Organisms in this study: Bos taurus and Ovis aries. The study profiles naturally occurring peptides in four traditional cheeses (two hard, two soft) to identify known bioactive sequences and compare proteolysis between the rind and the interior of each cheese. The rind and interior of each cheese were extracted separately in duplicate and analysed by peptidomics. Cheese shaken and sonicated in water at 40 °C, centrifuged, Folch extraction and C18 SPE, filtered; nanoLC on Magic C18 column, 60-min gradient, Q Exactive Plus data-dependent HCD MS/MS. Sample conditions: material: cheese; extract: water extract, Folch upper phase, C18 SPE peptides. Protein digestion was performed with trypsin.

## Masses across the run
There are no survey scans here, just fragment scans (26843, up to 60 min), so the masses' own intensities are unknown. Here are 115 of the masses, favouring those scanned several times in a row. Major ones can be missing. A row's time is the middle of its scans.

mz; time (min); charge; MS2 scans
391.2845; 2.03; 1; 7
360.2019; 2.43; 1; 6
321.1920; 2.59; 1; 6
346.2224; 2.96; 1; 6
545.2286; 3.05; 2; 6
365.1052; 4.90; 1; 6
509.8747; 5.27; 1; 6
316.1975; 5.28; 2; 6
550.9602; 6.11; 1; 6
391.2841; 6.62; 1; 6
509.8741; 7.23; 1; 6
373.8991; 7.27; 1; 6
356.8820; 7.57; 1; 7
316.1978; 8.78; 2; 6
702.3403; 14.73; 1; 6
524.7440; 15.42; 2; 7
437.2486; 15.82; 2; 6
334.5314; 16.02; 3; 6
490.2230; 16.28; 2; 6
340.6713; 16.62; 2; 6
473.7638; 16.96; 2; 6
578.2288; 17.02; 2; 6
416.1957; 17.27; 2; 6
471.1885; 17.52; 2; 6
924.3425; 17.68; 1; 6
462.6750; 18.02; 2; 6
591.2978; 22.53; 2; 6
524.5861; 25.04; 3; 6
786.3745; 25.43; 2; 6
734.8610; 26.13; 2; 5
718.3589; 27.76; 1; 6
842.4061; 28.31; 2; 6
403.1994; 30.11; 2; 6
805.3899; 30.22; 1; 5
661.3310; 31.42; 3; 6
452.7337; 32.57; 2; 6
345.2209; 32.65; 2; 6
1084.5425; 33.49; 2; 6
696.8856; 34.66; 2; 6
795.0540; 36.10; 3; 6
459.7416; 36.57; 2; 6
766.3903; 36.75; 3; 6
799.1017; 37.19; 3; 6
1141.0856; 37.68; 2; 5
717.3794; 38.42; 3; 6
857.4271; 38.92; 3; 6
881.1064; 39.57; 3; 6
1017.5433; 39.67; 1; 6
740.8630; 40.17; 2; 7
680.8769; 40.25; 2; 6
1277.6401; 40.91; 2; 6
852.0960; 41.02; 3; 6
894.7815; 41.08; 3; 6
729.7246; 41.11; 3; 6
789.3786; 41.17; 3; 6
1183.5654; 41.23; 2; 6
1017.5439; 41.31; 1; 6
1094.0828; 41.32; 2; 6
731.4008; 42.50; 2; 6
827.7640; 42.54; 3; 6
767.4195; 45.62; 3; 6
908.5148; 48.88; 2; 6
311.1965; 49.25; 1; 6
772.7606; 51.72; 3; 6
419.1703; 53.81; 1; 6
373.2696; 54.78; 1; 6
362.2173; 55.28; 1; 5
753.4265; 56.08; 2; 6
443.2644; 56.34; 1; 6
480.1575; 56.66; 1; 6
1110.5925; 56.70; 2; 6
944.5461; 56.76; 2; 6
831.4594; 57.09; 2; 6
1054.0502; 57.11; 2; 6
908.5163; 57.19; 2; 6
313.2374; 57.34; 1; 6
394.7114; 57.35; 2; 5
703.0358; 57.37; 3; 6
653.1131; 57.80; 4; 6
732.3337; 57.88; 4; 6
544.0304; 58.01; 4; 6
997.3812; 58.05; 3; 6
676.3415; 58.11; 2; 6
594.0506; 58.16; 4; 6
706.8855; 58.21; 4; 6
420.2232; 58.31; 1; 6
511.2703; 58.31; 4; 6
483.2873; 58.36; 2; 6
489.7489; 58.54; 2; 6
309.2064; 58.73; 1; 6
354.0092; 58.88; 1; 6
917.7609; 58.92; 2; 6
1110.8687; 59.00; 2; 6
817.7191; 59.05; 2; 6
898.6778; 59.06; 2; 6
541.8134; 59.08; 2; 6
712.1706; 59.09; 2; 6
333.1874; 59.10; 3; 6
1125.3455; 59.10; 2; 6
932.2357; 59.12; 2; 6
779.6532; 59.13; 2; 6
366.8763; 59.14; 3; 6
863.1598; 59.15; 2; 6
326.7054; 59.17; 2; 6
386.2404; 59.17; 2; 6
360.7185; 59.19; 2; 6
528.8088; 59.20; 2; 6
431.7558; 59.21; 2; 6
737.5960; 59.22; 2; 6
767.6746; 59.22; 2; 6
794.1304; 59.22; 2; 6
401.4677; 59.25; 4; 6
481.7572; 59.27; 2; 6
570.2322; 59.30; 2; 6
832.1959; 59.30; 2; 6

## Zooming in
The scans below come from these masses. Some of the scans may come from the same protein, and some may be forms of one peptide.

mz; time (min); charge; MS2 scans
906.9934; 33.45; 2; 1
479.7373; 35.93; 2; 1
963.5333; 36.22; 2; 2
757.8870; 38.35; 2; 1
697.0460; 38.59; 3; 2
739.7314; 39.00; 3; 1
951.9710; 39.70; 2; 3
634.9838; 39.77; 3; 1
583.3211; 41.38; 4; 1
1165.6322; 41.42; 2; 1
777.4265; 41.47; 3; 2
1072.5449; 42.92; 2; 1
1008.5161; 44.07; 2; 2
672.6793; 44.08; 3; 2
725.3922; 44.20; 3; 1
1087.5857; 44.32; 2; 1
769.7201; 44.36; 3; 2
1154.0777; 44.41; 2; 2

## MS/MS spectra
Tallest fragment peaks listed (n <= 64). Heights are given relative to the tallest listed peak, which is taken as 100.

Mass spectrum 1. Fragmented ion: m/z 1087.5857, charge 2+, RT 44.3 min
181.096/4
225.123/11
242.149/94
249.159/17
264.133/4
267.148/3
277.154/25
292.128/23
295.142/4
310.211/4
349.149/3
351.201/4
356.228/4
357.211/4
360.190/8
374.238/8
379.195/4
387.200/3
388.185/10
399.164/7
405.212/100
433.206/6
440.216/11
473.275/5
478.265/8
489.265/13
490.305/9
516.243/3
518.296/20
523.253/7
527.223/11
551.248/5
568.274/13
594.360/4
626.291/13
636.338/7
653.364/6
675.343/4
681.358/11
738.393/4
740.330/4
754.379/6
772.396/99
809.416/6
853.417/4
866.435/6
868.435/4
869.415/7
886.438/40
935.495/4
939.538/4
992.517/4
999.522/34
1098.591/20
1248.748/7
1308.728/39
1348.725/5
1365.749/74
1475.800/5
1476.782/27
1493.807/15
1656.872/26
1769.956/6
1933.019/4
Fragment ions: b2-NH3 225.123 | b2 242.149 | internal YL-CO 249.159 | internal QY-CO 264.133 | internal YL 277.154 | internal QY 292.128 | internal PIV 310.211 | internal YQG 349.149 | y3-H2O 356.228 | y3-NH3 357.211 | y3 374.238 | b3-H2O 387.200 | b3-NH3 388.185 | internal PWD 399.164 | b3 405.212 | internal YLY 440.216 | y4 489.265 | b4 518.296 | internal PWDQ 527.223 | internal QYLY 568.274 | internal PWDQV 626.291 | a5 653.364 | y5 675.343 | b5 681.358 | y6-H2O 754.379 | y6 772.396 | b6 809.416 | b7 866.435 | y7-H2O 868.435 | y7-NH3 869.415 | y7 886.438 | y8 999.522 | y9 1098.591 | y11 1308.728 | y12-NH3 1348.725 | y12 1365.749 | y13-H2O 1475.800 | y13-NH3 1476.782 | y13 1493.807 | y14 1656.872 | y15 1769.956 | y16 1933.019
Shortlist: {"LQYLYQGPIVLNPWDQVK": 0.99}

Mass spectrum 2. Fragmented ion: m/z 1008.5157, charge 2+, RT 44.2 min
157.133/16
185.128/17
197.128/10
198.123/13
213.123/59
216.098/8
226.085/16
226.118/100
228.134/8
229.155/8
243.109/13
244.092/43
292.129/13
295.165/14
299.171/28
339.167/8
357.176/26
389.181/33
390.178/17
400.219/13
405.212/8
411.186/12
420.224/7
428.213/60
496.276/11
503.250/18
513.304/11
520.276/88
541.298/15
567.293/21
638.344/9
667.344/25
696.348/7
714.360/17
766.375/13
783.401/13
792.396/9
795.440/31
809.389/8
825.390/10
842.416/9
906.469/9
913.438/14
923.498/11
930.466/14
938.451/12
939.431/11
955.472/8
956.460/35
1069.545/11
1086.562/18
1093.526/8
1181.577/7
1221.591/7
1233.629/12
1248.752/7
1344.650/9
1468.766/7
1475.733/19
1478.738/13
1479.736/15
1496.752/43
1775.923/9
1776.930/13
Fragment ions: a2 157.133 | b2 185.128 | internal PQ-CO 198.123 | internal NE-CO 216.098 | internal PQ 226.118 | internal LN 228.134 | internal NQ 243.109 | internal NE 244.092 | internal YQ 292.129 | y2 295.165 | b3 299.171 | internal LNE-H2O 339.167 | internal LNE 357.176 | internal PQY 389.181 | internal NQF 390.178 | a4 400.219 | y3-H2O 405.212 | b4-NH3 411.186 | internal YQK 420.224 | b4 428.213 | y4-NH3 503.250 | a5 513.304 | y4 520.276 | b5 541.298 | internal FYQK 567.293 | y5 667.344 | b7-NH3 766.375 | b7 783.401 | y6 795.440 | y7-NH3 906.469 | b8-NH3 913.438 | y7 923.498 | b8 930.466 | y8 1086.562 | b9 1093.526 | b10 1221.591 | y9 1233.629 | y10-NH3 1344.650 | a12 1468.766 | y11 1475.733 | b12-H2O 1478.738 | b12-NH3 1479.736 | b12 1496.752
Shortlist: {"ALNEINQFYQKFPQYL": 0.99}

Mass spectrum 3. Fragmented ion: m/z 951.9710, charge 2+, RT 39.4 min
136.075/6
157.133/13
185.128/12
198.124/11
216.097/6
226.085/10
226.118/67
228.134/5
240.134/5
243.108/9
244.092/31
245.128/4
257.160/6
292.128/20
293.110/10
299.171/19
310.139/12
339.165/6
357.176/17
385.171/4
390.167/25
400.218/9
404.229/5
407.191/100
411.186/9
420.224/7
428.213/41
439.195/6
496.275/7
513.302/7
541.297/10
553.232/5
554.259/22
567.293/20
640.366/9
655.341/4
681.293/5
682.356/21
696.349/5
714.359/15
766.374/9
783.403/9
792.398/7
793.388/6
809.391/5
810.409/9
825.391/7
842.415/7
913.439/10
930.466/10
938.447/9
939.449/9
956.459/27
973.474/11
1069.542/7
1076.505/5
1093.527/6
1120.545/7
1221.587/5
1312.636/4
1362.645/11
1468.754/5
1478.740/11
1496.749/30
Compared with scan 2, the neutral mass is about 113.09 Da lighter. Shared peaks include scan 2's b3, b4, b5, b7, b8, b9, b10 and b12. Moved by the same mass: that scan's y4 to 407.191 (y3 here), y5 to 554.259 (y4 here), y6 to 682.356 (y5 here), y7 to 810.409 (y6 here), y8 to 973.474 (y7 here).
Fragment ions: Imm-Y 136.075 | a2 157.133 | b2 185.128 | internal PQ-CO 198.124 | internal NE-CO 216.097 | internal PQ 226.118 | internal LN 228.134 | internal NQ 243.108 | internal NE 244.092 | internal FP 245.128 | internal QK 257.160 | y2-H2O 292.128 | y2-NH3 293.110 | b3 299.171 | y2 310.139 | internal LNE-H2O 339.165 | internal LNE 357.176 | y3-NH3 390.167 | a4 400.218 | internal QKF 404.229 | y3 407.191 | b4-NH3 411.186 | internal YQK 420.224 | b4 428.213 | internal QFY 439.195 | a5 513.302 | b5 541.297 | y4 554.259 | internal FYQK 567.293 | b6 655.341 | y5 682.356 | b7-NH3 766.374 | b7 783.403 | y6-NH3 793.388 | y6 810.409 | b8-NH3 913.439 | b8 930.466 | y7 973.474 | b9-NH3 1076.505 | b9 1093.527 | y8 1120.545 | b10 1221.587 | y10 1362.645 | a12 1468.754 | b12-H2O 1478.740 | b12 1496.749
Shortlist: {"ALNEINQFYQKFPQY": 0.99}

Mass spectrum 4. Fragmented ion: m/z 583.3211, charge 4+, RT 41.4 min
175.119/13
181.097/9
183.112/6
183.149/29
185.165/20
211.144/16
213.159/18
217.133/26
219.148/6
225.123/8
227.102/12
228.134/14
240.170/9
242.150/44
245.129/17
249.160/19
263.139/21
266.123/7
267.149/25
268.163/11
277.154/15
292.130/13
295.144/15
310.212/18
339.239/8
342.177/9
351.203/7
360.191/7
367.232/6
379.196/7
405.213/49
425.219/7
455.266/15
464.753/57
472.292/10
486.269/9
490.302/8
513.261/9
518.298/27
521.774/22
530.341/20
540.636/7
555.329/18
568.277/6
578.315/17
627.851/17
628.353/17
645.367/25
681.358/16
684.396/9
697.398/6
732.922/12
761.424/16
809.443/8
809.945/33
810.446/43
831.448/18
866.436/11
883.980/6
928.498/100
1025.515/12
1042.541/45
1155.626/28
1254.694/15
Against scan 1, the neutral mass is about 156.10 Da heavier. Recurring here: that scan's b2, b3, b4, b5 and b7. Moved by the same mass: that scan's y3 to 530.341 (y4 here), y4 to 645.367 (y5 here), y5 to 831.448 (y6 here), y6 to 928.498 (y7 here), y7 to 1042.541 (y8 here).
Fragment ions: y1 175.119 | internal PI-CO 183.149 | internal IV-CO 185.165 | internal PI 211.144 | internal IV 213.159 | b2-NH3 225.123 | internal LN 228.134 | b2 242.150 | internal YL-CO 249.160 | internal YL 277.154 | internal QY 292.130 | internal PIV 310.212 | internal GPIV 367.232 | b3 405.213 | y7(2+) 464.753 | a4 490.302 | y8-NH3(2+) 513.261 | b4 518.298 | y8(2+) 521.774 | y4 530.341 | internal QYLY 568.277 | y9(2+) 578.315 | y10(2+) 627.851 | y10(2+) iso1 628.353 | y5 645.367 | b5 681.358 | y11(2+) 684.396 | y12(2+) 732.922 | y13(2+) 761.424 | y6 831.448 | b7 866.436 | y7 928.498 | y8-NH3 1025.515 | y8 1042.541 | y9 1155.626 | y10 1254.694
Shortlist: {"LQYLYQGPIVLNPWDQVKR": 0.99}

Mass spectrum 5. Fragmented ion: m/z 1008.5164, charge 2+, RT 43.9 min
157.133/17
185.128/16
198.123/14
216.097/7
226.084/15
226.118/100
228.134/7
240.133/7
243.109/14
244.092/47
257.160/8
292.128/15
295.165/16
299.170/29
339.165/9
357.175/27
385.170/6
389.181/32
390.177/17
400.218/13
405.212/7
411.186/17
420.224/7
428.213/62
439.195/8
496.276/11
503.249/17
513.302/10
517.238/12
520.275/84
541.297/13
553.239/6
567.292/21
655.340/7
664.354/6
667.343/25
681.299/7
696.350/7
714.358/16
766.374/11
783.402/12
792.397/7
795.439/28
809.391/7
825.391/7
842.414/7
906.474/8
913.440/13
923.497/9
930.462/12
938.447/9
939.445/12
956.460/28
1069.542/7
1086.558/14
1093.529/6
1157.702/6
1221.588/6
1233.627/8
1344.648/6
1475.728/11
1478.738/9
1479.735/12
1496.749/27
Same precursor as scan 2 and at about the same time. The peaks in common include scan 2's y2, y4, y5, y6, y7, y8, y9 and y11.
Fragment ions: a2 157.133 | b2 185.128 | internal PQ-CO 198.123 | internal NE-CO 216.097 | internal PQ 226.118 | internal LN 228.134 | internal NQ 243.109 | internal NE 244.092 | internal QK 257.160 | internal YQ 292.128 | y2 295.165 | b3 299.170 | internal LNE-H2O 339.165 | internal LNE 357.175 | internal PQY 389.181 | internal NQF 390.177 | a4 400.218 | y3-H2O 405.212 | b4-NH3 411.186 | internal YQK 420.224 | b4 428.213 | internal QFY 439.195 | y4-NH3 503.249 | a5 513.302 | y4 520.275 | b5 541.297 | internal NQFY 553.239 | internal FYQK 567.292 | b6 655.340 | y5 667.343 | b7-NH3 766.374 | b7 783.402 | y6 795.439 | y7-NH3 906.474 | b8-NH3 913.440 | y7 923.497 | b8 930.462 | y8-NH3 1069.542 | y8 1086.558 | b9 1093.529 | b10 1221.588 | y9 1233.627 | y10-NH3 1344.648 | y11 1475.728 | b12-H2O 1478.738 | b12-NH3 1479.735 | b12 1496.749
Shortlist: {"ALNEINQFYQKFPQYL": 0.99}

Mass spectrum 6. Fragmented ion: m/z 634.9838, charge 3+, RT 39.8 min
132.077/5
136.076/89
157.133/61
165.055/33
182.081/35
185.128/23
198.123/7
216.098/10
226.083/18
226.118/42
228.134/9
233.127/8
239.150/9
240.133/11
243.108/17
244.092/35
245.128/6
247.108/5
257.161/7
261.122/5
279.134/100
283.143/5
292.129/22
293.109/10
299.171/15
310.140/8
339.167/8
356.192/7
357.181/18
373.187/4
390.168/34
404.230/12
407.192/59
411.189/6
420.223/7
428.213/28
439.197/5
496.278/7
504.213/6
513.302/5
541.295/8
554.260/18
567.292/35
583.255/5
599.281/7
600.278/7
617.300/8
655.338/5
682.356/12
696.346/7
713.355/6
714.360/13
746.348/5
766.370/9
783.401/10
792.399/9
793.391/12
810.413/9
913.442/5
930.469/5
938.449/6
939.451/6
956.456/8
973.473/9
The same neutral mass as scan 3, at another charge and at about the same time. Shared peaks include that scan's b7, b8, y2, y3, y4, y5, y6 and y7.
Fragment ions: Imm-Y 136.076 | a2 157.133 | y1 182.081 | b2 185.128 | internal PQ-CO 198.123 | internal NE-CO 216.098 | internal NE-H2O 226.083 | internal PQ 226.118 | internal LN 228.134 | internal NQ 243.108 | internal NE 244.092 | internal FP 245.128 | internal QK 257.161 | y2-H2O 292.129 | y2-NH3 293.109 | b3 299.171 | y2 310.140 | internal INQ 356.192 | internal FPQ 373.187 | y3-NH3 390.168 | internal QKF 404.230 | y3 407.192 | b4-NH3 411.189 | internal YQK 420.223 | b4 428.213 | internal QFY 439.197 | a5 513.302 | b5 541.295 | y4 554.260 | internal FYQK 567.292 | b6 655.338 | y5 682.356 | b7-NH3 766.370 | b7 783.401 | y6-NH3 793.391 | y6 810.413 | b8-NH3 913.442 | b8 930.469 | y7-NH3 956.456 | y7 973.473
Shortlist: {"ALNEINQFYQKFPQY": 0.99}

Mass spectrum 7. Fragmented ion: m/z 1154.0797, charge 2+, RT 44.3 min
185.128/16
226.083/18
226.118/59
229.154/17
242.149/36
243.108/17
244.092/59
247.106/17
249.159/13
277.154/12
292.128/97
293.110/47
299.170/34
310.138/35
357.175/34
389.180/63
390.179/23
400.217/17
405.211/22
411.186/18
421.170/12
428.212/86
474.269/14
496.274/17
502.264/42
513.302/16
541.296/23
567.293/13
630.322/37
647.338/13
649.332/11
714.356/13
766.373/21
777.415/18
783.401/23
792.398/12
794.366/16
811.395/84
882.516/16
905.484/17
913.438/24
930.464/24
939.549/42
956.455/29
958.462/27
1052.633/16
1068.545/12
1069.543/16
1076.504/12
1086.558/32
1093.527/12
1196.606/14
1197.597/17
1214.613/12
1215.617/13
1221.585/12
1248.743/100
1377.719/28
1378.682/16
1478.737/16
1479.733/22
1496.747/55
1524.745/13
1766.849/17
Relative to scan 5, the neutral mass is about 291.13 Da heavier. The peaks in common include that scan's b3, b4, b5, b7, b8, b9, b10 and b12. Moved by the same mass: that scan's y4 to 811.395 (y6 here), y5 to 958.462 (y7 here), y6 to 1086.558 (y8 here), y7 to 1214.613 (y9 here), y9 to 1524.745 (y11 here).
Fragment ions: b2 185.128 | internal NE-H2O 226.083 | internal PQ 226.118 | internal LQ 242.149 | internal NQ 243.108 | internal NE 244.092 | internal YL-CO 249.159 | internal YL 277.154 | y2-H2O 292.128 | y2-NH3 293.110 | b3 299.170 | y2 310.138 | internal LNE 357.175 | internal PQY 389.180 | internal NQF 390.179 | a4 400.217 | y3-H2O 405.211 | b4-NH3 411.186 | b4 428.212 | internal PQYL 502.264 | a5 513.302 | b5 541.296 | internal FYQK 567.293 | internal PQYLQ 630.322 | b7-NH3 766.373 | b7 783.401 | y6-NH3 794.366 | y6 811.395 | b8-NH3 913.438 | b8 930.464 | y7 958.462 | b9-NH3 1076.504 | y8 1086.558 | b9 1093.527 | y9-NH3 1197.597 | y9 1214.613 | y9 iso1 1215.617 | b10 1221.585 | b12-H2O 1478.737 | b12-NH3 1479.733 | b12 1496.747 | y11 1524.745 | y13 1766.849
Shortlist: {"ALNEINQFYQKFPQYLQY": 0.99}

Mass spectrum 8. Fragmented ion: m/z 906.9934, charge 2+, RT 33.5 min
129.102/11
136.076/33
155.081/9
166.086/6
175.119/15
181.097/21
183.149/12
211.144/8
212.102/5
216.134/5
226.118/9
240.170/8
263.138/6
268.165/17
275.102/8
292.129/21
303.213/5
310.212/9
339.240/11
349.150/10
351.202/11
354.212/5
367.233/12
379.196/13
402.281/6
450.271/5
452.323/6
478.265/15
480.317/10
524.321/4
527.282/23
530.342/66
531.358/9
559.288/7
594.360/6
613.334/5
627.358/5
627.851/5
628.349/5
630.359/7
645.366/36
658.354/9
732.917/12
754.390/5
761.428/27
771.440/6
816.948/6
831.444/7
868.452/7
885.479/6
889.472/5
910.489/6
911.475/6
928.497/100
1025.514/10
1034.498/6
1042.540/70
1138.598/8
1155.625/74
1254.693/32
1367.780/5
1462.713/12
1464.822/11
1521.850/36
Compared with scan 4, the neutral mass is about 517.28 Da lighter. Recurring here: that scan's y6, y7, y8, y9, y10, y10(2+), y12(2+) and y13(2+). Shifted by that mass: that scan's b7 to 349.150 (b3 here).
Fragment ions: Imm-Y 136.076 | internal GP 155.081 | y1 175.119 | internal PI-CO 183.149 | internal PI 211.144 | internal NP 212.102 | internal GPI 268.165 | b2-NH3 275.102 | b2 292.129 | y2 303.213 | internal PIV 310.212 | b3 349.150 | internal GPIV 367.233 | y3 402.281 | y4 530.342 | b5 559.288 | y5-H2O 627.358 | y10(2+) 627.851 | y10(2+) iso1 628.349 | a6 630.359 | y5 645.366 | b6 658.354 | y12(2+) 732.917 | internal PWDQVK 754.390 | y13(2+) 761.428 | b7 771.440 | y14-NH3(2+) 816.948 | y6 831.444 | b8-NH3 868.452 | b8 885.479 | y7-H2O 910.489 | y7-NH3 911.475 | y7 928.497 | y8-NH3 1025.514 | y8 1042.540 | y9-NH3 1138.598 | y9 1155.625 | y10 1254.693 | y11 1367.780 | y12 1464.822 | y13 1521.850
Shortlist: {"YQGPIVLNPWDQVKR": 0.99}

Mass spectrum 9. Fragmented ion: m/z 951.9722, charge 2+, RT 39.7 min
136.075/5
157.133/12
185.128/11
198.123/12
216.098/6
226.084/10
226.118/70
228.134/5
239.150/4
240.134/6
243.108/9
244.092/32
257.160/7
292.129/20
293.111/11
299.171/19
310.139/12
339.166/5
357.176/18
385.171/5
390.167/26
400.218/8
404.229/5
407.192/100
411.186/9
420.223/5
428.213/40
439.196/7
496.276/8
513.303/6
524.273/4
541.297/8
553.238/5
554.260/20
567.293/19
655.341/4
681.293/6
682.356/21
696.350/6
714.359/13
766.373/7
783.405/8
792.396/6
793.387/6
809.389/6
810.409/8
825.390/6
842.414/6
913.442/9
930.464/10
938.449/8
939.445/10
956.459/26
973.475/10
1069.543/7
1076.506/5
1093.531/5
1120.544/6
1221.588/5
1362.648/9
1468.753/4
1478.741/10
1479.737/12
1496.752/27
The same neutral mass as scan 6, at another charge and at about the same time. Recurring here: that scan's b7, b8, y2, y3, y4, y5, y6 and y7.
Fragment ions: Imm-Y 136.075 | a2 157.133 | b2 185.128 | internal PQ-CO 198.123 | internal NE-CO 216.098 | internal PQ 226.118 | internal LN 228.134 | internal NQ 243.108 | internal NE 244.092 | internal QK 257.160 | y2-H2O 292.129 | y2-NH3 293.111 | b3 299.171 | y2 310.139 | internal LNE-H2O 339.166 | internal LNE 357.176 | y3-NH3 390.167 | a4 400.218 | internal QKF 404.229 | y3 407.192 | b4-NH3 411.186 | internal YQK 420.223 | b4 428.213 | internal QFY 439.196 | a5 513.303 | b5-NH3 524.273 | b5 541.297 | internal NQFY 553.238 | y4 554.260 | internal FYQK 567.293 | b6 655.341 | y5 682.356 | b7-NH3 766.373 | b7 783.405 | y6-NH3 793.387 | y6 810.409 | b8-NH3 913.442 | b8 930.464 | y7 973.475 | b9-NH3 1076.506 | b9 1093.531 | y8 1120.544 | b10 1221.588 | y10 1362.648 | a12 1468.753 | b12-H2O 1478.741 | b12-H2O iso1 1479.737 | b12 1496.752
Shortlist: {"ALNEINQFYQKFPQY": 0.99}

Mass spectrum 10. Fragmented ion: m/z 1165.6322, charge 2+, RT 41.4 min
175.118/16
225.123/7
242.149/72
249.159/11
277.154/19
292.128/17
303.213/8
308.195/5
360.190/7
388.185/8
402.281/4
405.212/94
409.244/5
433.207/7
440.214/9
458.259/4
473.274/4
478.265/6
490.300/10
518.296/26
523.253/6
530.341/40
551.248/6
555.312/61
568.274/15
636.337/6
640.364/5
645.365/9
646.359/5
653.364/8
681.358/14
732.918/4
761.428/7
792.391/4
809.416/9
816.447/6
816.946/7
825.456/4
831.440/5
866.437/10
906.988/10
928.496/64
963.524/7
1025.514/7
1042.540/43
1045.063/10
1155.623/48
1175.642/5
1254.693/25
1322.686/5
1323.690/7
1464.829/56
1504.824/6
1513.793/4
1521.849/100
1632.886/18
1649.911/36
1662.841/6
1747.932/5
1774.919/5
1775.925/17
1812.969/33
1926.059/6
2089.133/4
Same neutral mass as scan 4, at another charge and at about the same time. Shared peaks include scan 4's y5, y6, y7, y8, y9, y10, y12(2+) and y13(2+).
Fragment ions: y1 175.118 | b2-NH3 225.123 | b2 242.149 | internal YL-CO 249.159 | internal YL 277.154 | internal QY 292.128 | y2 303.213 | b3-NH3 388.185 | y3 402.281 | b3 405.212 | internal YLY 440.214 | a4 490.300 | b4 518.296 | y4 530.341 | internal QYLY 568.274 | y5 645.365 | a5 653.364 | b5 681.358 | y12(2+) 732.918 | y13(2+) 761.428 | b6-NH3 792.391 | b6 809.416 | y14-H2O(2+) 816.447 | y14-NH3(2+) 816.946 | y14(2+) 825.456 | y6 831.440 | b7 866.437 | y15(2+) 906.988 | y7 928.496 | y16(2+) 963.524 | y8-NH3 1025.514 | y8 1042.540 | y17(2+) 1045.063 | y9 1155.623 | b10 1175.642 | y10 1254.693 | y12 1464.829 | y13-NH3 1504.824 | y13 1521.849 | y14-NH3 1632.886 | y14 1649.911 | y15 1812.969 | y16 1926.059 | y17 2089.133
Shortlist: {"LQYLYQGPIVLNPWDQVKR": 0.99}

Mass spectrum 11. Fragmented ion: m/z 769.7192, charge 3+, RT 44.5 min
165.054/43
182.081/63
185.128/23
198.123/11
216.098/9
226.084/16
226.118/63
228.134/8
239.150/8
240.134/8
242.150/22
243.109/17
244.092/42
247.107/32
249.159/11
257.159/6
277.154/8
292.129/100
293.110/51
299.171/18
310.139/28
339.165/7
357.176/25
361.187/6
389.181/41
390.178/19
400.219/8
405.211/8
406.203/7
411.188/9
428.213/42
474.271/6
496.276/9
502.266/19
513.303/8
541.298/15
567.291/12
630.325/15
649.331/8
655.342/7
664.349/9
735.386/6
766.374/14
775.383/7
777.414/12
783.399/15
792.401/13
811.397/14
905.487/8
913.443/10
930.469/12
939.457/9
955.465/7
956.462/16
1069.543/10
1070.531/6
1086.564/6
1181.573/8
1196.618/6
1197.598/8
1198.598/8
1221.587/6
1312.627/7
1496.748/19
Same neutral mass as scan 7, at another charge and at about the same time. The peaks in common include scan 7's b5, b7, b8, b10, b12, y2, y6 and y8.
Fragment ions: y1 182.081 | b2 185.128 | y2-H2O 292.129 | y2-NH3 293.110 | b3 299.171 | y2 310.139 | internal LNE-H2O 339.165 | internal LNE 357.176 | internal PQY 389.181 | internal NQF 390.178 | a4 400.219 | y3-H2O 405.211 | b4-NH3 411.188 | b4 428.213 | internal PQYL 502.266 | a5 513.303 | b5 541.298 | internal FYQK 567.291 | internal PQYLQ 630.325 | b6 655.342 | b7-NH3 766.374 | b7 783.399 | y6 811.397 | b8-NH3 913.443 | b8 930.469 | y8-NH3 1069.543 | y8 1086.564 | y9-NH3 1197.598 | y9-NH3 iso1 1198.598 | b10 1221.587 | b12 1496.748
Shortlist: {"ALNEINQFYQKFPQYLQY": 0.99}

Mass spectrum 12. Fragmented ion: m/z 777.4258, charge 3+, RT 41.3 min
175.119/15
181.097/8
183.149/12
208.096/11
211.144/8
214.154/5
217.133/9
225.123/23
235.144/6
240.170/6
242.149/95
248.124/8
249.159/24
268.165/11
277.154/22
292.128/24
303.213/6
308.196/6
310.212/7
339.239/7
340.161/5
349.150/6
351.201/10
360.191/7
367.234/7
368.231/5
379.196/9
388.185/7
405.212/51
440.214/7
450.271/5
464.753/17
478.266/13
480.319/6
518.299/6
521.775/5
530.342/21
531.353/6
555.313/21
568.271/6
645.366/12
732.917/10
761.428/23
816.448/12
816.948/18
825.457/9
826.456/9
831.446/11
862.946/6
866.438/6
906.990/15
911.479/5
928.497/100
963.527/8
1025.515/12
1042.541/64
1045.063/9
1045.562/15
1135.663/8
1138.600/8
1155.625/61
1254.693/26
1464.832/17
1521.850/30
The same neutral mass as scan 4, at another charge and at about the same time. Shared peaks include scan 4's y7, y7(2+), y8, y8(2+), y9, y10, y12(2+) and y13(2+).
Fragment ions: y1 175.119 | internal PI-CO 183.149 | internal PI 211.144 | a2 214.154 | b2-NH3 225.123 | b2 242.149 | internal YL-CO 249.159 | internal GPI 268.165 | internal YL 277.154 | internal QY 292.128 | y2 303.213 | internal PIV 310.212 | internal YQG 349.150 | internal GPIV 367.234 | b3-NH3 388.185 | b3 405.212 | internal YLY 440.214 | y7(2+) 464.753 | b4 518.299 | y8(2+) 521.775 | y4 530.342 | y5 645.366 | y12(2+) 732.917 | y13(2+) 761.428 | y14-H2O(2+) 816.448 | y14-NH3(2+) 816.948 | y14(2+) 825.457 | y6 831.446 | b7 866.438 | y15(2+) 906.990 | y7-NH3 911.479 | y7 928.497 | y16(2+) 963.527 | y8-NH3 1025.515 | y8 1042.541 | y17(2+) 1045.063 | y17(2+) iso1 1045.562 | y9-NH3 1138.600 | y9 1155.625 | y10 1254.693 | y12 1464.832 | y13 1521.850
Shortlist: {"LQYLYQGPIVLNPWDQVKR": 0.99}

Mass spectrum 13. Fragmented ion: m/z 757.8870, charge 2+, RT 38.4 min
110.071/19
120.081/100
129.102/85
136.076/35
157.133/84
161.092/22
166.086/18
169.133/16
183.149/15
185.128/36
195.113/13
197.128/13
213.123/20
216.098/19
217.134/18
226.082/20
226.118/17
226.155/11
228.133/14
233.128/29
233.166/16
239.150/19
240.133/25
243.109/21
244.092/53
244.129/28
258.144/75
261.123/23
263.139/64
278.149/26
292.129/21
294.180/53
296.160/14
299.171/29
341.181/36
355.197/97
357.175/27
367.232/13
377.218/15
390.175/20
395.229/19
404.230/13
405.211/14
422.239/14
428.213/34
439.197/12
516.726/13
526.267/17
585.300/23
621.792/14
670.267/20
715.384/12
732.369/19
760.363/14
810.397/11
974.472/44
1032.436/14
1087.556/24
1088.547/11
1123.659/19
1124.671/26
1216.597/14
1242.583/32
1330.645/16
Relative to scan 3, the neutral mass is about 388.17 Da lighter. Recurring here: scan 3's b2, b3 and b4. Moved by the same mass: that scan's y4 to 166.086 (y1 here), y5 to 294.180 (y2 here), y6 to 422.239 (y3 here), y7 to 585.300 (y4 here), y8 to 732.369 (y5 here).
Fragment ions: Imm-F 120.081 | Imm-Y 136.076 | a2 157.133 | y1 166.086 | b2 185.128 | y2 294.180 | b3 299.171 | internal LNE 357.175 | internal NQF 390.175 | y3-H2O 404.230 | y3-NH3 405.211 | y3 422.239 | b4 428.213 | internal QFY 439.197 | y4 585.300 | y5 732.369 | y7 974.472 | y8 1087.556 | y9 1216.597 | y10 1330.645
Shortlist: {"ALNEINQFYQKF": 0.99}

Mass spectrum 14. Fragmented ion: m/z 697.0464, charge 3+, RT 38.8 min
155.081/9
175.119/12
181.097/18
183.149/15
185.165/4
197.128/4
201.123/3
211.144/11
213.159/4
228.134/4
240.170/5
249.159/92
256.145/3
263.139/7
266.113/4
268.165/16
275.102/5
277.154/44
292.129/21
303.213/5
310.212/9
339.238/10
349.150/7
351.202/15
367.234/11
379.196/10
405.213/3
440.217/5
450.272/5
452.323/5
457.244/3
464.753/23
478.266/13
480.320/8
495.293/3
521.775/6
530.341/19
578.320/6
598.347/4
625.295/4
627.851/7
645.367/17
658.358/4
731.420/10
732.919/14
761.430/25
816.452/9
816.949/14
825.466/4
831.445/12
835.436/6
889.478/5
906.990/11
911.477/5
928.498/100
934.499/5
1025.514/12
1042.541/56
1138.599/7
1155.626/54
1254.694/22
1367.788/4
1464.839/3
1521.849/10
Compared with scan 10, the neutral mass is about 241.13 Da lighter. Shared peaks include that scan's y9, y10, y12, y12(2+), y13, y13(2+), y14(2+) and y15(2+). Shifted by that mass: that scan's b5 to 440.217 (b3 here), b7 to 625.295 (b5 here), b10 to 934.499 (b8 here).
Fragment ions: internal GP 155.081 | y1 175.119 | internal PI-CO 183.149 | internal IV-CO 185.165 | internal PI 211.144 | internal IV 213.159 | internal LN 228.134 | a2 249.159 | internal GPI 268.165 | b2 277.154 | internal YQ 292.129 | y2 303.213 | internal PIV 310.212 | internal YQG 349.150 | internal GPIV 367.234 | internal LYQ 405.213 | b3 440.217 | y7(2+) 464.753 | y8(2+) 521.775 | y4 530.341 | y9(2+) 578.320 | b5 625.295 | y10(2+) 627.851 | y5 645.367 | y12(2+) 732.919 | y13(2+) 761.430 | y14-H2O(2+) 816.452 | y14-NH3(2+) 816.949 | y14(2+) 825.466 | y6 831.445 | b7 835.436 | y15(2+) 906.990 | y7-NH3 911.477 | y7 928.498 | b8 934.499 | y8-NH3 1025.514 | y8 1042.541 | y9-NH3 1138.599 | y9 1155.626 | y10 1254.694 | y11 1367.788 | y12 1464.839 | y13 1521.849
Shortlist: {"YLYQGPIVLNPWDQVKR": 0.99}

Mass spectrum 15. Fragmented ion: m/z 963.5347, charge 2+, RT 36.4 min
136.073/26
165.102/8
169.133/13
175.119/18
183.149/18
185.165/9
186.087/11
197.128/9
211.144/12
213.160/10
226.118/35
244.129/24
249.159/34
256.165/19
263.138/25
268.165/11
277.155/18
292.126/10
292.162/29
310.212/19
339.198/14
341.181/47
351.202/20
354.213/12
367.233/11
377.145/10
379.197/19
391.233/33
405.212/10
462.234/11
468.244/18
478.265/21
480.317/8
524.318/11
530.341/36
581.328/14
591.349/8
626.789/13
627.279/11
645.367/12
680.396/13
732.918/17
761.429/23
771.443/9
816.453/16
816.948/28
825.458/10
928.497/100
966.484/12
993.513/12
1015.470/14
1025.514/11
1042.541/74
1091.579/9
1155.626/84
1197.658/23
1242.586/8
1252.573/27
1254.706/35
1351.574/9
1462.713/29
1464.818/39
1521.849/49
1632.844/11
Compared with scan 8, the neutral mass is about 113.08 Da heavier. Recurring here: that scan's y5, y7, y8, y9, y12, y12(2+), y13 and y13(2+). Moved by the same mass: that scan's b2 to 405.212 (b3 here), b3 to 462.234 (b4 here), b6 to 771.443 (b7 here).
Fragment ions: Imm-Y 136.073 | y1 175.119 | internal PI-CO 183.149 | internal IV-CO 185.165 | internal QG 186.087 | internal PI 211.144 | internal IV 213.160 | a2 249.159 | internal GPI 268.165 | b2 277.155 | internal PIV 310.212 | internal GPIV 367.233 | b3 405.212 | b4 462.234 | y4 530.341 | y5 645.367 | y12(2+) 732.918 | y13(2+) 761.429 | b7 771.443 | y14-H2O(2+) 816.453 | y14-NH3(2+) 816.948 | y14(2+) 825.458 | y7 928.497 | y8-NH3 1025.514 | y8 1042.541 | y9 1155.626 | y12 1464.818 | y13 1521.849
Shortlist: {"LYQGPIVLNPWDQVKR": 0.99}

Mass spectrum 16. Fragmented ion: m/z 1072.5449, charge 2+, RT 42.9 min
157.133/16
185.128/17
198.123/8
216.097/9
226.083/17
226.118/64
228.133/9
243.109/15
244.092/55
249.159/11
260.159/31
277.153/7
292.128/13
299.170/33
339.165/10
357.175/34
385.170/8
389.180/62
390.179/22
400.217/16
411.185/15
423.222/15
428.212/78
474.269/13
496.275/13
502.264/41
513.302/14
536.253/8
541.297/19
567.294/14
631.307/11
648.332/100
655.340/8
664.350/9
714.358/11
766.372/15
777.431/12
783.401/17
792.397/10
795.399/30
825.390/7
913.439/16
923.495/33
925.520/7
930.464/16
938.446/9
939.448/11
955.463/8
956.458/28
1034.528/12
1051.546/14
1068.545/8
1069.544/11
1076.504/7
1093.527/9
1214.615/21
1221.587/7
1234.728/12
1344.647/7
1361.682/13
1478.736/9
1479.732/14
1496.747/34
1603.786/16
Relative to scan 5, this peptide measures about 128.06 Da heavier. Shared peaks include that scan's b4, b5, b6, b7, b8, b9, b10 and b12. Shifted by that mass: that scan's y2 to 423.222 (y3 here), y4 to 648.332 (y5 here), y5 to 795.399 (y6 here), y6 to 923.495 (y7 here), y7 to 1051.546 (y8 here).
Fragment ions: a2 157.133 | b2 185.128 | internal PQ-CO 198.123 | internal NE-CO 216.097 | internal NE-H2O 226.083 | internal PQ 226.118 | internal LN 228.133 | internal NQ 243.109 | internal NE 244.092 | internal YL-CO 249.159 | y2 260.159 | internal YL 277.153 | internal YQ 292.128 | b3 299.170 | internal LNE-H2O 339.165 | internal LNE 357.175 | internal PQY 389.180 | internal NQF 390.179 | a4 400.217 | b4-NH3 411.185 | y3 423.222 | b4 428.212 | internal PQYL 502.264 | a5 513.302 | b5 541.297 | internal FYQK 567.294 | y5-NH3 631.307 | y5 648.332 | b6 655.340 | b7-NH3 766.372 | b7 783.401 | y6 795.399 | b8-NH3 913.439 | y7 923.495 | b8 930.464 | y8-NH3 1034.528 | y8 1051.546 | b9-NH3 1076.504 | b9 1093.527 | y9 1214.615 | b10 1221.587 | y10-NH3 1344.647 | y10 1361.682 | b12-H2O 1478.736 | b12-NH3 1479.732 | b12 1496.747 | y12 1603.786
Shortlist: {"ALNEINQFYQKFPQYLQ": 0.99}

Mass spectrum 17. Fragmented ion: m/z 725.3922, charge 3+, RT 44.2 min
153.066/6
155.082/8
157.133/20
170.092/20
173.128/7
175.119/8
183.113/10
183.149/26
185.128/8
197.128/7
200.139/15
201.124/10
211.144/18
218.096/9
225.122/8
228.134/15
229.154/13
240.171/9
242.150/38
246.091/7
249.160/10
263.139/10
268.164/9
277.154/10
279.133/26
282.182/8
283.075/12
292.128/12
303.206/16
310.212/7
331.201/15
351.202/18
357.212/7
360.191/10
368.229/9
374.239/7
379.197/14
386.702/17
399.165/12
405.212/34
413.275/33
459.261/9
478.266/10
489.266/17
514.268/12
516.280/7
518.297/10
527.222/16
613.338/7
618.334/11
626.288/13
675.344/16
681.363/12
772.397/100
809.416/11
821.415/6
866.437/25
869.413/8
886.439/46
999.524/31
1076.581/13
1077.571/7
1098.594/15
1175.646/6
Same neutral mass as scan 1, in a different charge state and at about the same time. Shared peaks include scan 1's b7, y3, y4, y5, y6, y7, y8 and y9.
Fragment ions: internal GP 155.082 | internal PI-CO 183.149 | internal LN-CO 200.139 | internal PI 211.144 | b2-NH3 225.122 | internal LN 228.134 | y2-NH3 229.154 | b2 242.150 | internal YL-CO 249.160 | internal GPI 268.164 | internal YL 277.154 | internal QY 292.128 | internal PIV 310.212 | y3-NH3 357.212 | y3 374.239 | y6(2+) 386.702 | internal PWD 399.165 | b3 405.212 | y4 489.266 | b4 518.297 | internal PWDQ 527.222 | internal PWDQV 626.288 | y5 675.344 | b5 681.363 | y6 772.397 | b6 809.416 | b7 866.437 | y7-NH3 869.413 | y7 886.439 | y8 999.524 | b9 1076.581 | y9 1098.594 | b10 1175.646
Shortlist: {"LQYLYQGPIVLNPWDQVK": 0.99}

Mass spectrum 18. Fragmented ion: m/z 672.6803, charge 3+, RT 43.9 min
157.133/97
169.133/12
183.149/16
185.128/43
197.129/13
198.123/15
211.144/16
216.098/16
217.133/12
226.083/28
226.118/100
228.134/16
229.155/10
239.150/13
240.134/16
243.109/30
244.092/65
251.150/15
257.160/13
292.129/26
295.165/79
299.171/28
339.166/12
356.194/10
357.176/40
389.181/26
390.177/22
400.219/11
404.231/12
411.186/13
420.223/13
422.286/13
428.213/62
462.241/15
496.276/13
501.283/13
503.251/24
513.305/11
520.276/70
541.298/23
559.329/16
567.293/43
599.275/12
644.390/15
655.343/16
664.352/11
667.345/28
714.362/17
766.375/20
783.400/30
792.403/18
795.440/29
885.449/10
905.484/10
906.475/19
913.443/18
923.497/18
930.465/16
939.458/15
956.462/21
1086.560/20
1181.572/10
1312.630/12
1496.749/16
Same neutral mass as scan 5, in a different charge state and at about the same time. Shared peaks include scan 5's b8, b12, y2, y4, y5, y6, y7 and y8.
Fragment ions: a2 157.133 | b2 185.128 | internal PQ-CO 198.123 | internal NE-CO 216.098 | internal NE-H2O 226.083 | internal PQ 226.118 | internal LN 228.134 | internal NQ 243.109 | internal NE 244.092 | internal QK 257.160 | internal YQ 292.129 | y2 295.165 | b3 299.171 | internal LNE-H2O 339.166 | internal INQ 356.194 | internal LNE 357.176 | internal PQY 389.181 | internal NQF 390.177 | a4 400.219 | internal QKF 404.231 | b4-NH3 411.186 | internal YQK 420.223 | b4 428.213 | internal QKFP 501.283 | y4-NH3 503.251 | a5 513.305 | y4 520.276 | b5 541.298 | internal FYQK 567.293 | b6 655.343 | y5 667.345 | b7-NH3 766.375 | b7 783.400 | y6 795.440 | y7-NH3 906.475 | b8-NH3 913.443 | y7 923.497 | b8 930.465 | y8 1086.560 | b12 1496.749
Shortlist: {"ALNEINQFYQKFPQYL": 0.99}

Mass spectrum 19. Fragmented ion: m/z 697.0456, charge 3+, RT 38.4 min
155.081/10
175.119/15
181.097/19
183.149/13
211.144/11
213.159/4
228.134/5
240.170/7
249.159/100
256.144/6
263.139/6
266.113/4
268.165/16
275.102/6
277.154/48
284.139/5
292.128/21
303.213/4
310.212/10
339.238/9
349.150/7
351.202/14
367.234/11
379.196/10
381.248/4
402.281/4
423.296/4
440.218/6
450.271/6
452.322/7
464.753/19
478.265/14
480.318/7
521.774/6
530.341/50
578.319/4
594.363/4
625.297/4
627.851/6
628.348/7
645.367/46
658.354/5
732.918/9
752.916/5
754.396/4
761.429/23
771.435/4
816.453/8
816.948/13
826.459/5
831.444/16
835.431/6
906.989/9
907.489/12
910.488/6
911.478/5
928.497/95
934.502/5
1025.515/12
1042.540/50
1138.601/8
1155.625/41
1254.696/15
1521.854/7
Same precursor as scan 14 and at about the same time. Shared peaks include that scan's y9, y9(2+), y10, y10(2+), y12(2+), y13, y13(2+) and y15(2+).
Fragment ions: internal GP 155.081 | y1 175.119 | internal PI-CO 183.149 | internal PI 211.144 | internal IV 213.159 | internal LN 228.134 | a2 249.159 | internal PW-CO 256.144 | internal GPI 268.165 | b2 277.154 | internal PW 284.139 | internal YQ 292.128 | y2 303.213 | internal PIV 310.212 | internal YQG 349.150 | internal GPIV 367.234 | y3 402.281 | internal PIVL 423.296 | b3 440.218 | y7(2+) 464.753 | y8(2+) 521.774 | y4 530.341 | y9(2+) 578.319 | b5 625.297 | y10(2+) 627.851 | y10(2+) iso1 628.348 | y5 645.367 | y12(2+) 732.918 | y13-NH3(2+) 752.916 | y13(2+) 761.429 | y14-H2O(2+) 816.453 | y14-NH3(2+) 816.948 | y6 831.444 | b7 835.431 | y15(2+) 906.989 | y15(2+) iso1 907.489 | y7-H2O 910.488 | y7-NH3 911.478 | y7 928.497 | b8 934.502 | y8-NH3 1025.515 | y8 1042.540 | y9-NH3 1138.601 | y9 1155.625 | y10 1254.696 | y13 1521.854
Shortlist: {"YLYQGPIVLNPWDQVKR": 0.99}

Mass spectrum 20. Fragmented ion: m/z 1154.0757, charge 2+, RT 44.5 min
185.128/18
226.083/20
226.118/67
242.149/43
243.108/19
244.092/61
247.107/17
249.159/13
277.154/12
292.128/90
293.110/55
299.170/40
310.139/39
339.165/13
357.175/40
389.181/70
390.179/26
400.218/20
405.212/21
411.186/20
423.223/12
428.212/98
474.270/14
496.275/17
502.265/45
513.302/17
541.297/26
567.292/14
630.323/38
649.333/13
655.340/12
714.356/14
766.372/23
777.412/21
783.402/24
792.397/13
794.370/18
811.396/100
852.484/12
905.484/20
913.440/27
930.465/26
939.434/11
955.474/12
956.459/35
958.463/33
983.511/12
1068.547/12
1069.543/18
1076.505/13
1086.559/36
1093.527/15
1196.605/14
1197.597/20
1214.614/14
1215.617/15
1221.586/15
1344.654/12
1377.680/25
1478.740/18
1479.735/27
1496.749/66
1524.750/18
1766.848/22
The same neutral mass as scan 11, in a different charge state and at about the same time. Recurring here: scan 11's b6, b7, b8, b10, b12, y2, y6 and y8.
Fragment ions: b2 185.128 | internal NE-H2O 226.083 | internal PQ 226.118 | internal LQ 242.149 | internal NQ 243.108 | internal NE 244.092 | internal YL-CO 249.159 | internal YL 277.154 | y2-H2O 292.128 | y2-NH3 293.110 | b3 299.170 | y2 310.139 | internal LNE-H2O 339.165 | internal LNE 357.175 | internal PQY 389.181 | internal NQF 390.179 | a4 400.218 | y3-H2O 405.212 | b4-NH3 411.186 | y3 423.223 | b4 428.212 | internal PQYL 502.265 | a5 513.302 | b5 541.297 | internal FYQK 567.292 | internal PQYLQ 630.323 | b6 655.340 | b7-NH3 766.372 | b7 783.402 | y6-NH3 794.370 | y6 811.396 | b8-NH3 913.440 | b8 930.465 | y7 958.463 | b9-NH3 1076.505 | y8 1086.559 | b9 1093.527 | y9-NH3 1197.597 | y9 1214.614 | y9 iso1 1215.617 | b10 1221.586 | y10 1377.680 | b12-H2O 1478.740 | b12-NH3 1479.735 | b12 1496.749 | y11 1524.750 | y13 1766.848
Shortlist: {"ALNEINQFYQKFPQYLQY": 0.99}

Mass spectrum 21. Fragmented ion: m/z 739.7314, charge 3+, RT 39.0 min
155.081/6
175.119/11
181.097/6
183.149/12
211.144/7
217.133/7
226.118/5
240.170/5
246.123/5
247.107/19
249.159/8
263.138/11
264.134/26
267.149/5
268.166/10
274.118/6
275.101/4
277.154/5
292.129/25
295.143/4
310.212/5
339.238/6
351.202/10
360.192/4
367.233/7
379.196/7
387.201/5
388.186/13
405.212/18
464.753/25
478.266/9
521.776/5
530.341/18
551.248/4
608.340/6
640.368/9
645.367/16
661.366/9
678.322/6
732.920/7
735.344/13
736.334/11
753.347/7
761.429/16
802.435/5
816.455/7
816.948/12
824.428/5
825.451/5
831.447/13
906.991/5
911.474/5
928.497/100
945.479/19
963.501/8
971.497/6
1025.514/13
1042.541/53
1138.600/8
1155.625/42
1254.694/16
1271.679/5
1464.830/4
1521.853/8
Relative to scan 10, this peptide measures about 113.08 Da lighter. Recurring here: scan 10's y9, y10, y12, y12(2+), y13, y13(2+), y14(2+) and y15(2+). Shifted by that mass: that scan's b3 to 292.129 (b2 here), b4 to 405.212 (b3 here).
Fragment ions: internal GP 155.081 | y1 175.119 | internal PI-CO 183.149 | internal PI 211.144 | internal YL-CO 249.159 | a2 264.134 | internal GPI 268.166 | b2-H2O 274.118 | b2-NH3 275.101 | internal YL 277.154 | b2 292.129 | internal PIV 310.212 | internal GPIV 367.233 | b3-H2O 387.201 | b3-NH3 388.186 | b3 405.212 | y7(2+) 464.753 | y8(2+) 521.776 | y4 530.341 | b4-NH3 551.248 | y5 645.367 | b5-H2O 678.322 | y12(2+) 732.920 | b6-H2O 735.344 | b6-NH3 736.334 | y13(2+) 761.429 | y14-H2O(2+) 816.455 | y14-NH3(2+) 816.948 | y14(2+) 825.451 | y6 831.447 | y15(2+) 906.991 | y7-NH3 911.474 | y7 928.497 | b8-H2O 945.479 | b8 963.501 | y8-NH3 1025.514 | y8 1042.541 | y9-NH3 1138.600 | y9 1155.625 | y10 1254.694 | b11-H2O 1271.679 | y12 1464.830 | y13 1521.853
Shortlist: {"QYLYQGPIVLNPWDQVKR": 0.99}

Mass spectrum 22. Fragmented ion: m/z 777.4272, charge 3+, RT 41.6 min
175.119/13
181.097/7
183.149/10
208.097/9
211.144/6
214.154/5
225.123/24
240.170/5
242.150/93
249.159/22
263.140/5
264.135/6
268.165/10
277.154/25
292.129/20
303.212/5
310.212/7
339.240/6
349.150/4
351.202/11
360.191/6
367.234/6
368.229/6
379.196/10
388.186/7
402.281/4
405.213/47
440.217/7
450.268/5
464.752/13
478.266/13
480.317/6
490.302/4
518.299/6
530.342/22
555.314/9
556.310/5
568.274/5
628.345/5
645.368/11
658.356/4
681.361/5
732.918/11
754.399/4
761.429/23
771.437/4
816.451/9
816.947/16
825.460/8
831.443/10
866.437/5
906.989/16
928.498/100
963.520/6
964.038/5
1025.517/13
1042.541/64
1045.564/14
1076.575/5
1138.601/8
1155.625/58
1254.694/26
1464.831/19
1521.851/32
The same precursor as scan 12 and at about the same time. Recurring here: scan 12's y9, y10, y12, y12(2+), y13, y13(2+), y14(2+) and y15(2+).
Fragment ions: y1 175.119 | internal PI-CO 183.149 | internal PI 211.144 | a2 214.154 | b2-NH3 225.123 | b2 242.150 | internal YL-CO 249.159 | internal QY-CO 264.135 | internal GPI 268.165 | internal YL 277.154 | internal QY 292.129 | y2 303.212 | internal PIV 310.212 | internal YQG 349.150 | internal GPIV 367.234 | b3-NH3 388.186 | y3 402.281 | b3 405.213 | internal YLY 440.217 | y7(2+) 464.752 | a4 490.302 | b4 518.299 | y4 530.342 | internal QYLY 568.274 | y5-NH3 628.345 | y5 645.368 | b5 681.361 | y12(2+) 732.918 | y13(2+) 761.429 | y14-H2O(2+) 816.451 | y14-NH3(2+) 816.947 | y14(2+) 825.460 | y6 831.443 | b7 866.437 | y15(2+) 906.989 | y7 928.498 | y8-NH3 1025.517 | y8 1042.541 | b9 1076.575 | y9-NH3 1138.601 | y9 1155.625 | y10 1254.694 | y12 1464.831 | y13 1521.851
Shortlist: {"LQYLYQGPIVLNPWDQVKR": 0.99}

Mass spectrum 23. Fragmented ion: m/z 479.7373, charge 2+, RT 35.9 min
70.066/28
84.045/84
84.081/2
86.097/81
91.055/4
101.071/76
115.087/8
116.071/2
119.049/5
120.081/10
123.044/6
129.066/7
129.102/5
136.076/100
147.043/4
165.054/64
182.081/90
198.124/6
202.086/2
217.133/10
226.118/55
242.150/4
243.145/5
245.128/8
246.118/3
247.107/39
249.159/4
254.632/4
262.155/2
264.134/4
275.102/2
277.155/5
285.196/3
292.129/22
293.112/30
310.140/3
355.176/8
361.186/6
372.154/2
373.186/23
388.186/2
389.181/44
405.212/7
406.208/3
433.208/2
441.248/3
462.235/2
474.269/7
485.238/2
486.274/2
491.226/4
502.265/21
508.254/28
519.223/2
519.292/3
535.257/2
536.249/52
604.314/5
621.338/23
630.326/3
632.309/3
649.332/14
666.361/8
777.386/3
Fragment ions: Imm-P 70.066 | Imm-Q-NH3 84.045 | Imm-L/I 86.097 | Imm-Q 101.071 | Imm-F 120.081 | Imm-Y 136.076 | y1 182.081 | internal PQ-CO 198.124 | a2 217.133 | internal PQ 226.118 | internal LQ 242.150 | b2 245.128 | internal YL-CO 249.159 | internal YL 277.155 | y2-H2O 292.129 | y2-NH3 293.112 | y2 310.140 | b3-H2O 355.176 | b3 373.186 | internal PQY 389.181 | y3-H2O 405.212 | internal PQYL 502.265 | a4 508.254 | b4-NH3 519.223 | b4 536.249 | a5 621.338 | internal PQYLQ 630.326 | b5-NH3 632.309 | b5 649.332 | b6 777.386
Shortlist: {"FPQYLQY": 0.95}

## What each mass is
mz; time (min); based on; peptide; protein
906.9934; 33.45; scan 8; YQGPIVLNPWDQVKR; CSN1S2
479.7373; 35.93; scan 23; FPQYLQY; CSN1S2
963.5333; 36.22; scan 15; LYQGPIVLNPWDQVKR; CSN1S2
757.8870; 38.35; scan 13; ALNEINQFYQKF; CSN1S2
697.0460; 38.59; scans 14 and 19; YLYQGPIVLNPWDQVKR; CSN1S2
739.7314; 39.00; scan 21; QYLYQGPIVLNPWDQVKR; CSN1S2
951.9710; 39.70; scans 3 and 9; ALNEINQFYQKFPQY; CSN1S2
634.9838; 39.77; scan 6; ALNEINQFYQKFPQY; CSN1S2
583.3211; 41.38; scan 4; LQYLYQGPIVLNPWDQVKR; CSN1S2
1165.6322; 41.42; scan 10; LQYLYQGPIVLNPWDQVKR; CSN1S2
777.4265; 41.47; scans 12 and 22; LQYLYQGPIVLNPWDQVKR; CSN1S2
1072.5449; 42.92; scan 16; ALNEINQFYQKFPQYLQ; CSN1S2
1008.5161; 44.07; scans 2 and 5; ALNEINQFYQKFPQYL; CSN1S2
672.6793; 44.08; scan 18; ALNEINQFYQKFPQYL; CSN1S2
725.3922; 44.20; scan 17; LQYLYQGPIVLNPWDQVK; CSN1S2
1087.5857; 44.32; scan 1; LQYLYQGPIVLNPWDQVK; CSN1S2
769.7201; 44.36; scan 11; ALNEINQFYQKFPQYLQY; CSN1S2
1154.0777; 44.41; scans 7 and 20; ALNEINQFYQKFPQYLQY; CSN1S2

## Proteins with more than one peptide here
- Scans 1, 2, 3, 4, 5, 6, 7, 8, 9, 10, 11, 12, 13, 14, 15, 16, 17, 18, 19, 20, 21, 22 and 23: 12 peptides of Alpha-S2-casein (CSN1S2, P02663). These scans cover residues 96-129 of its 222 residues.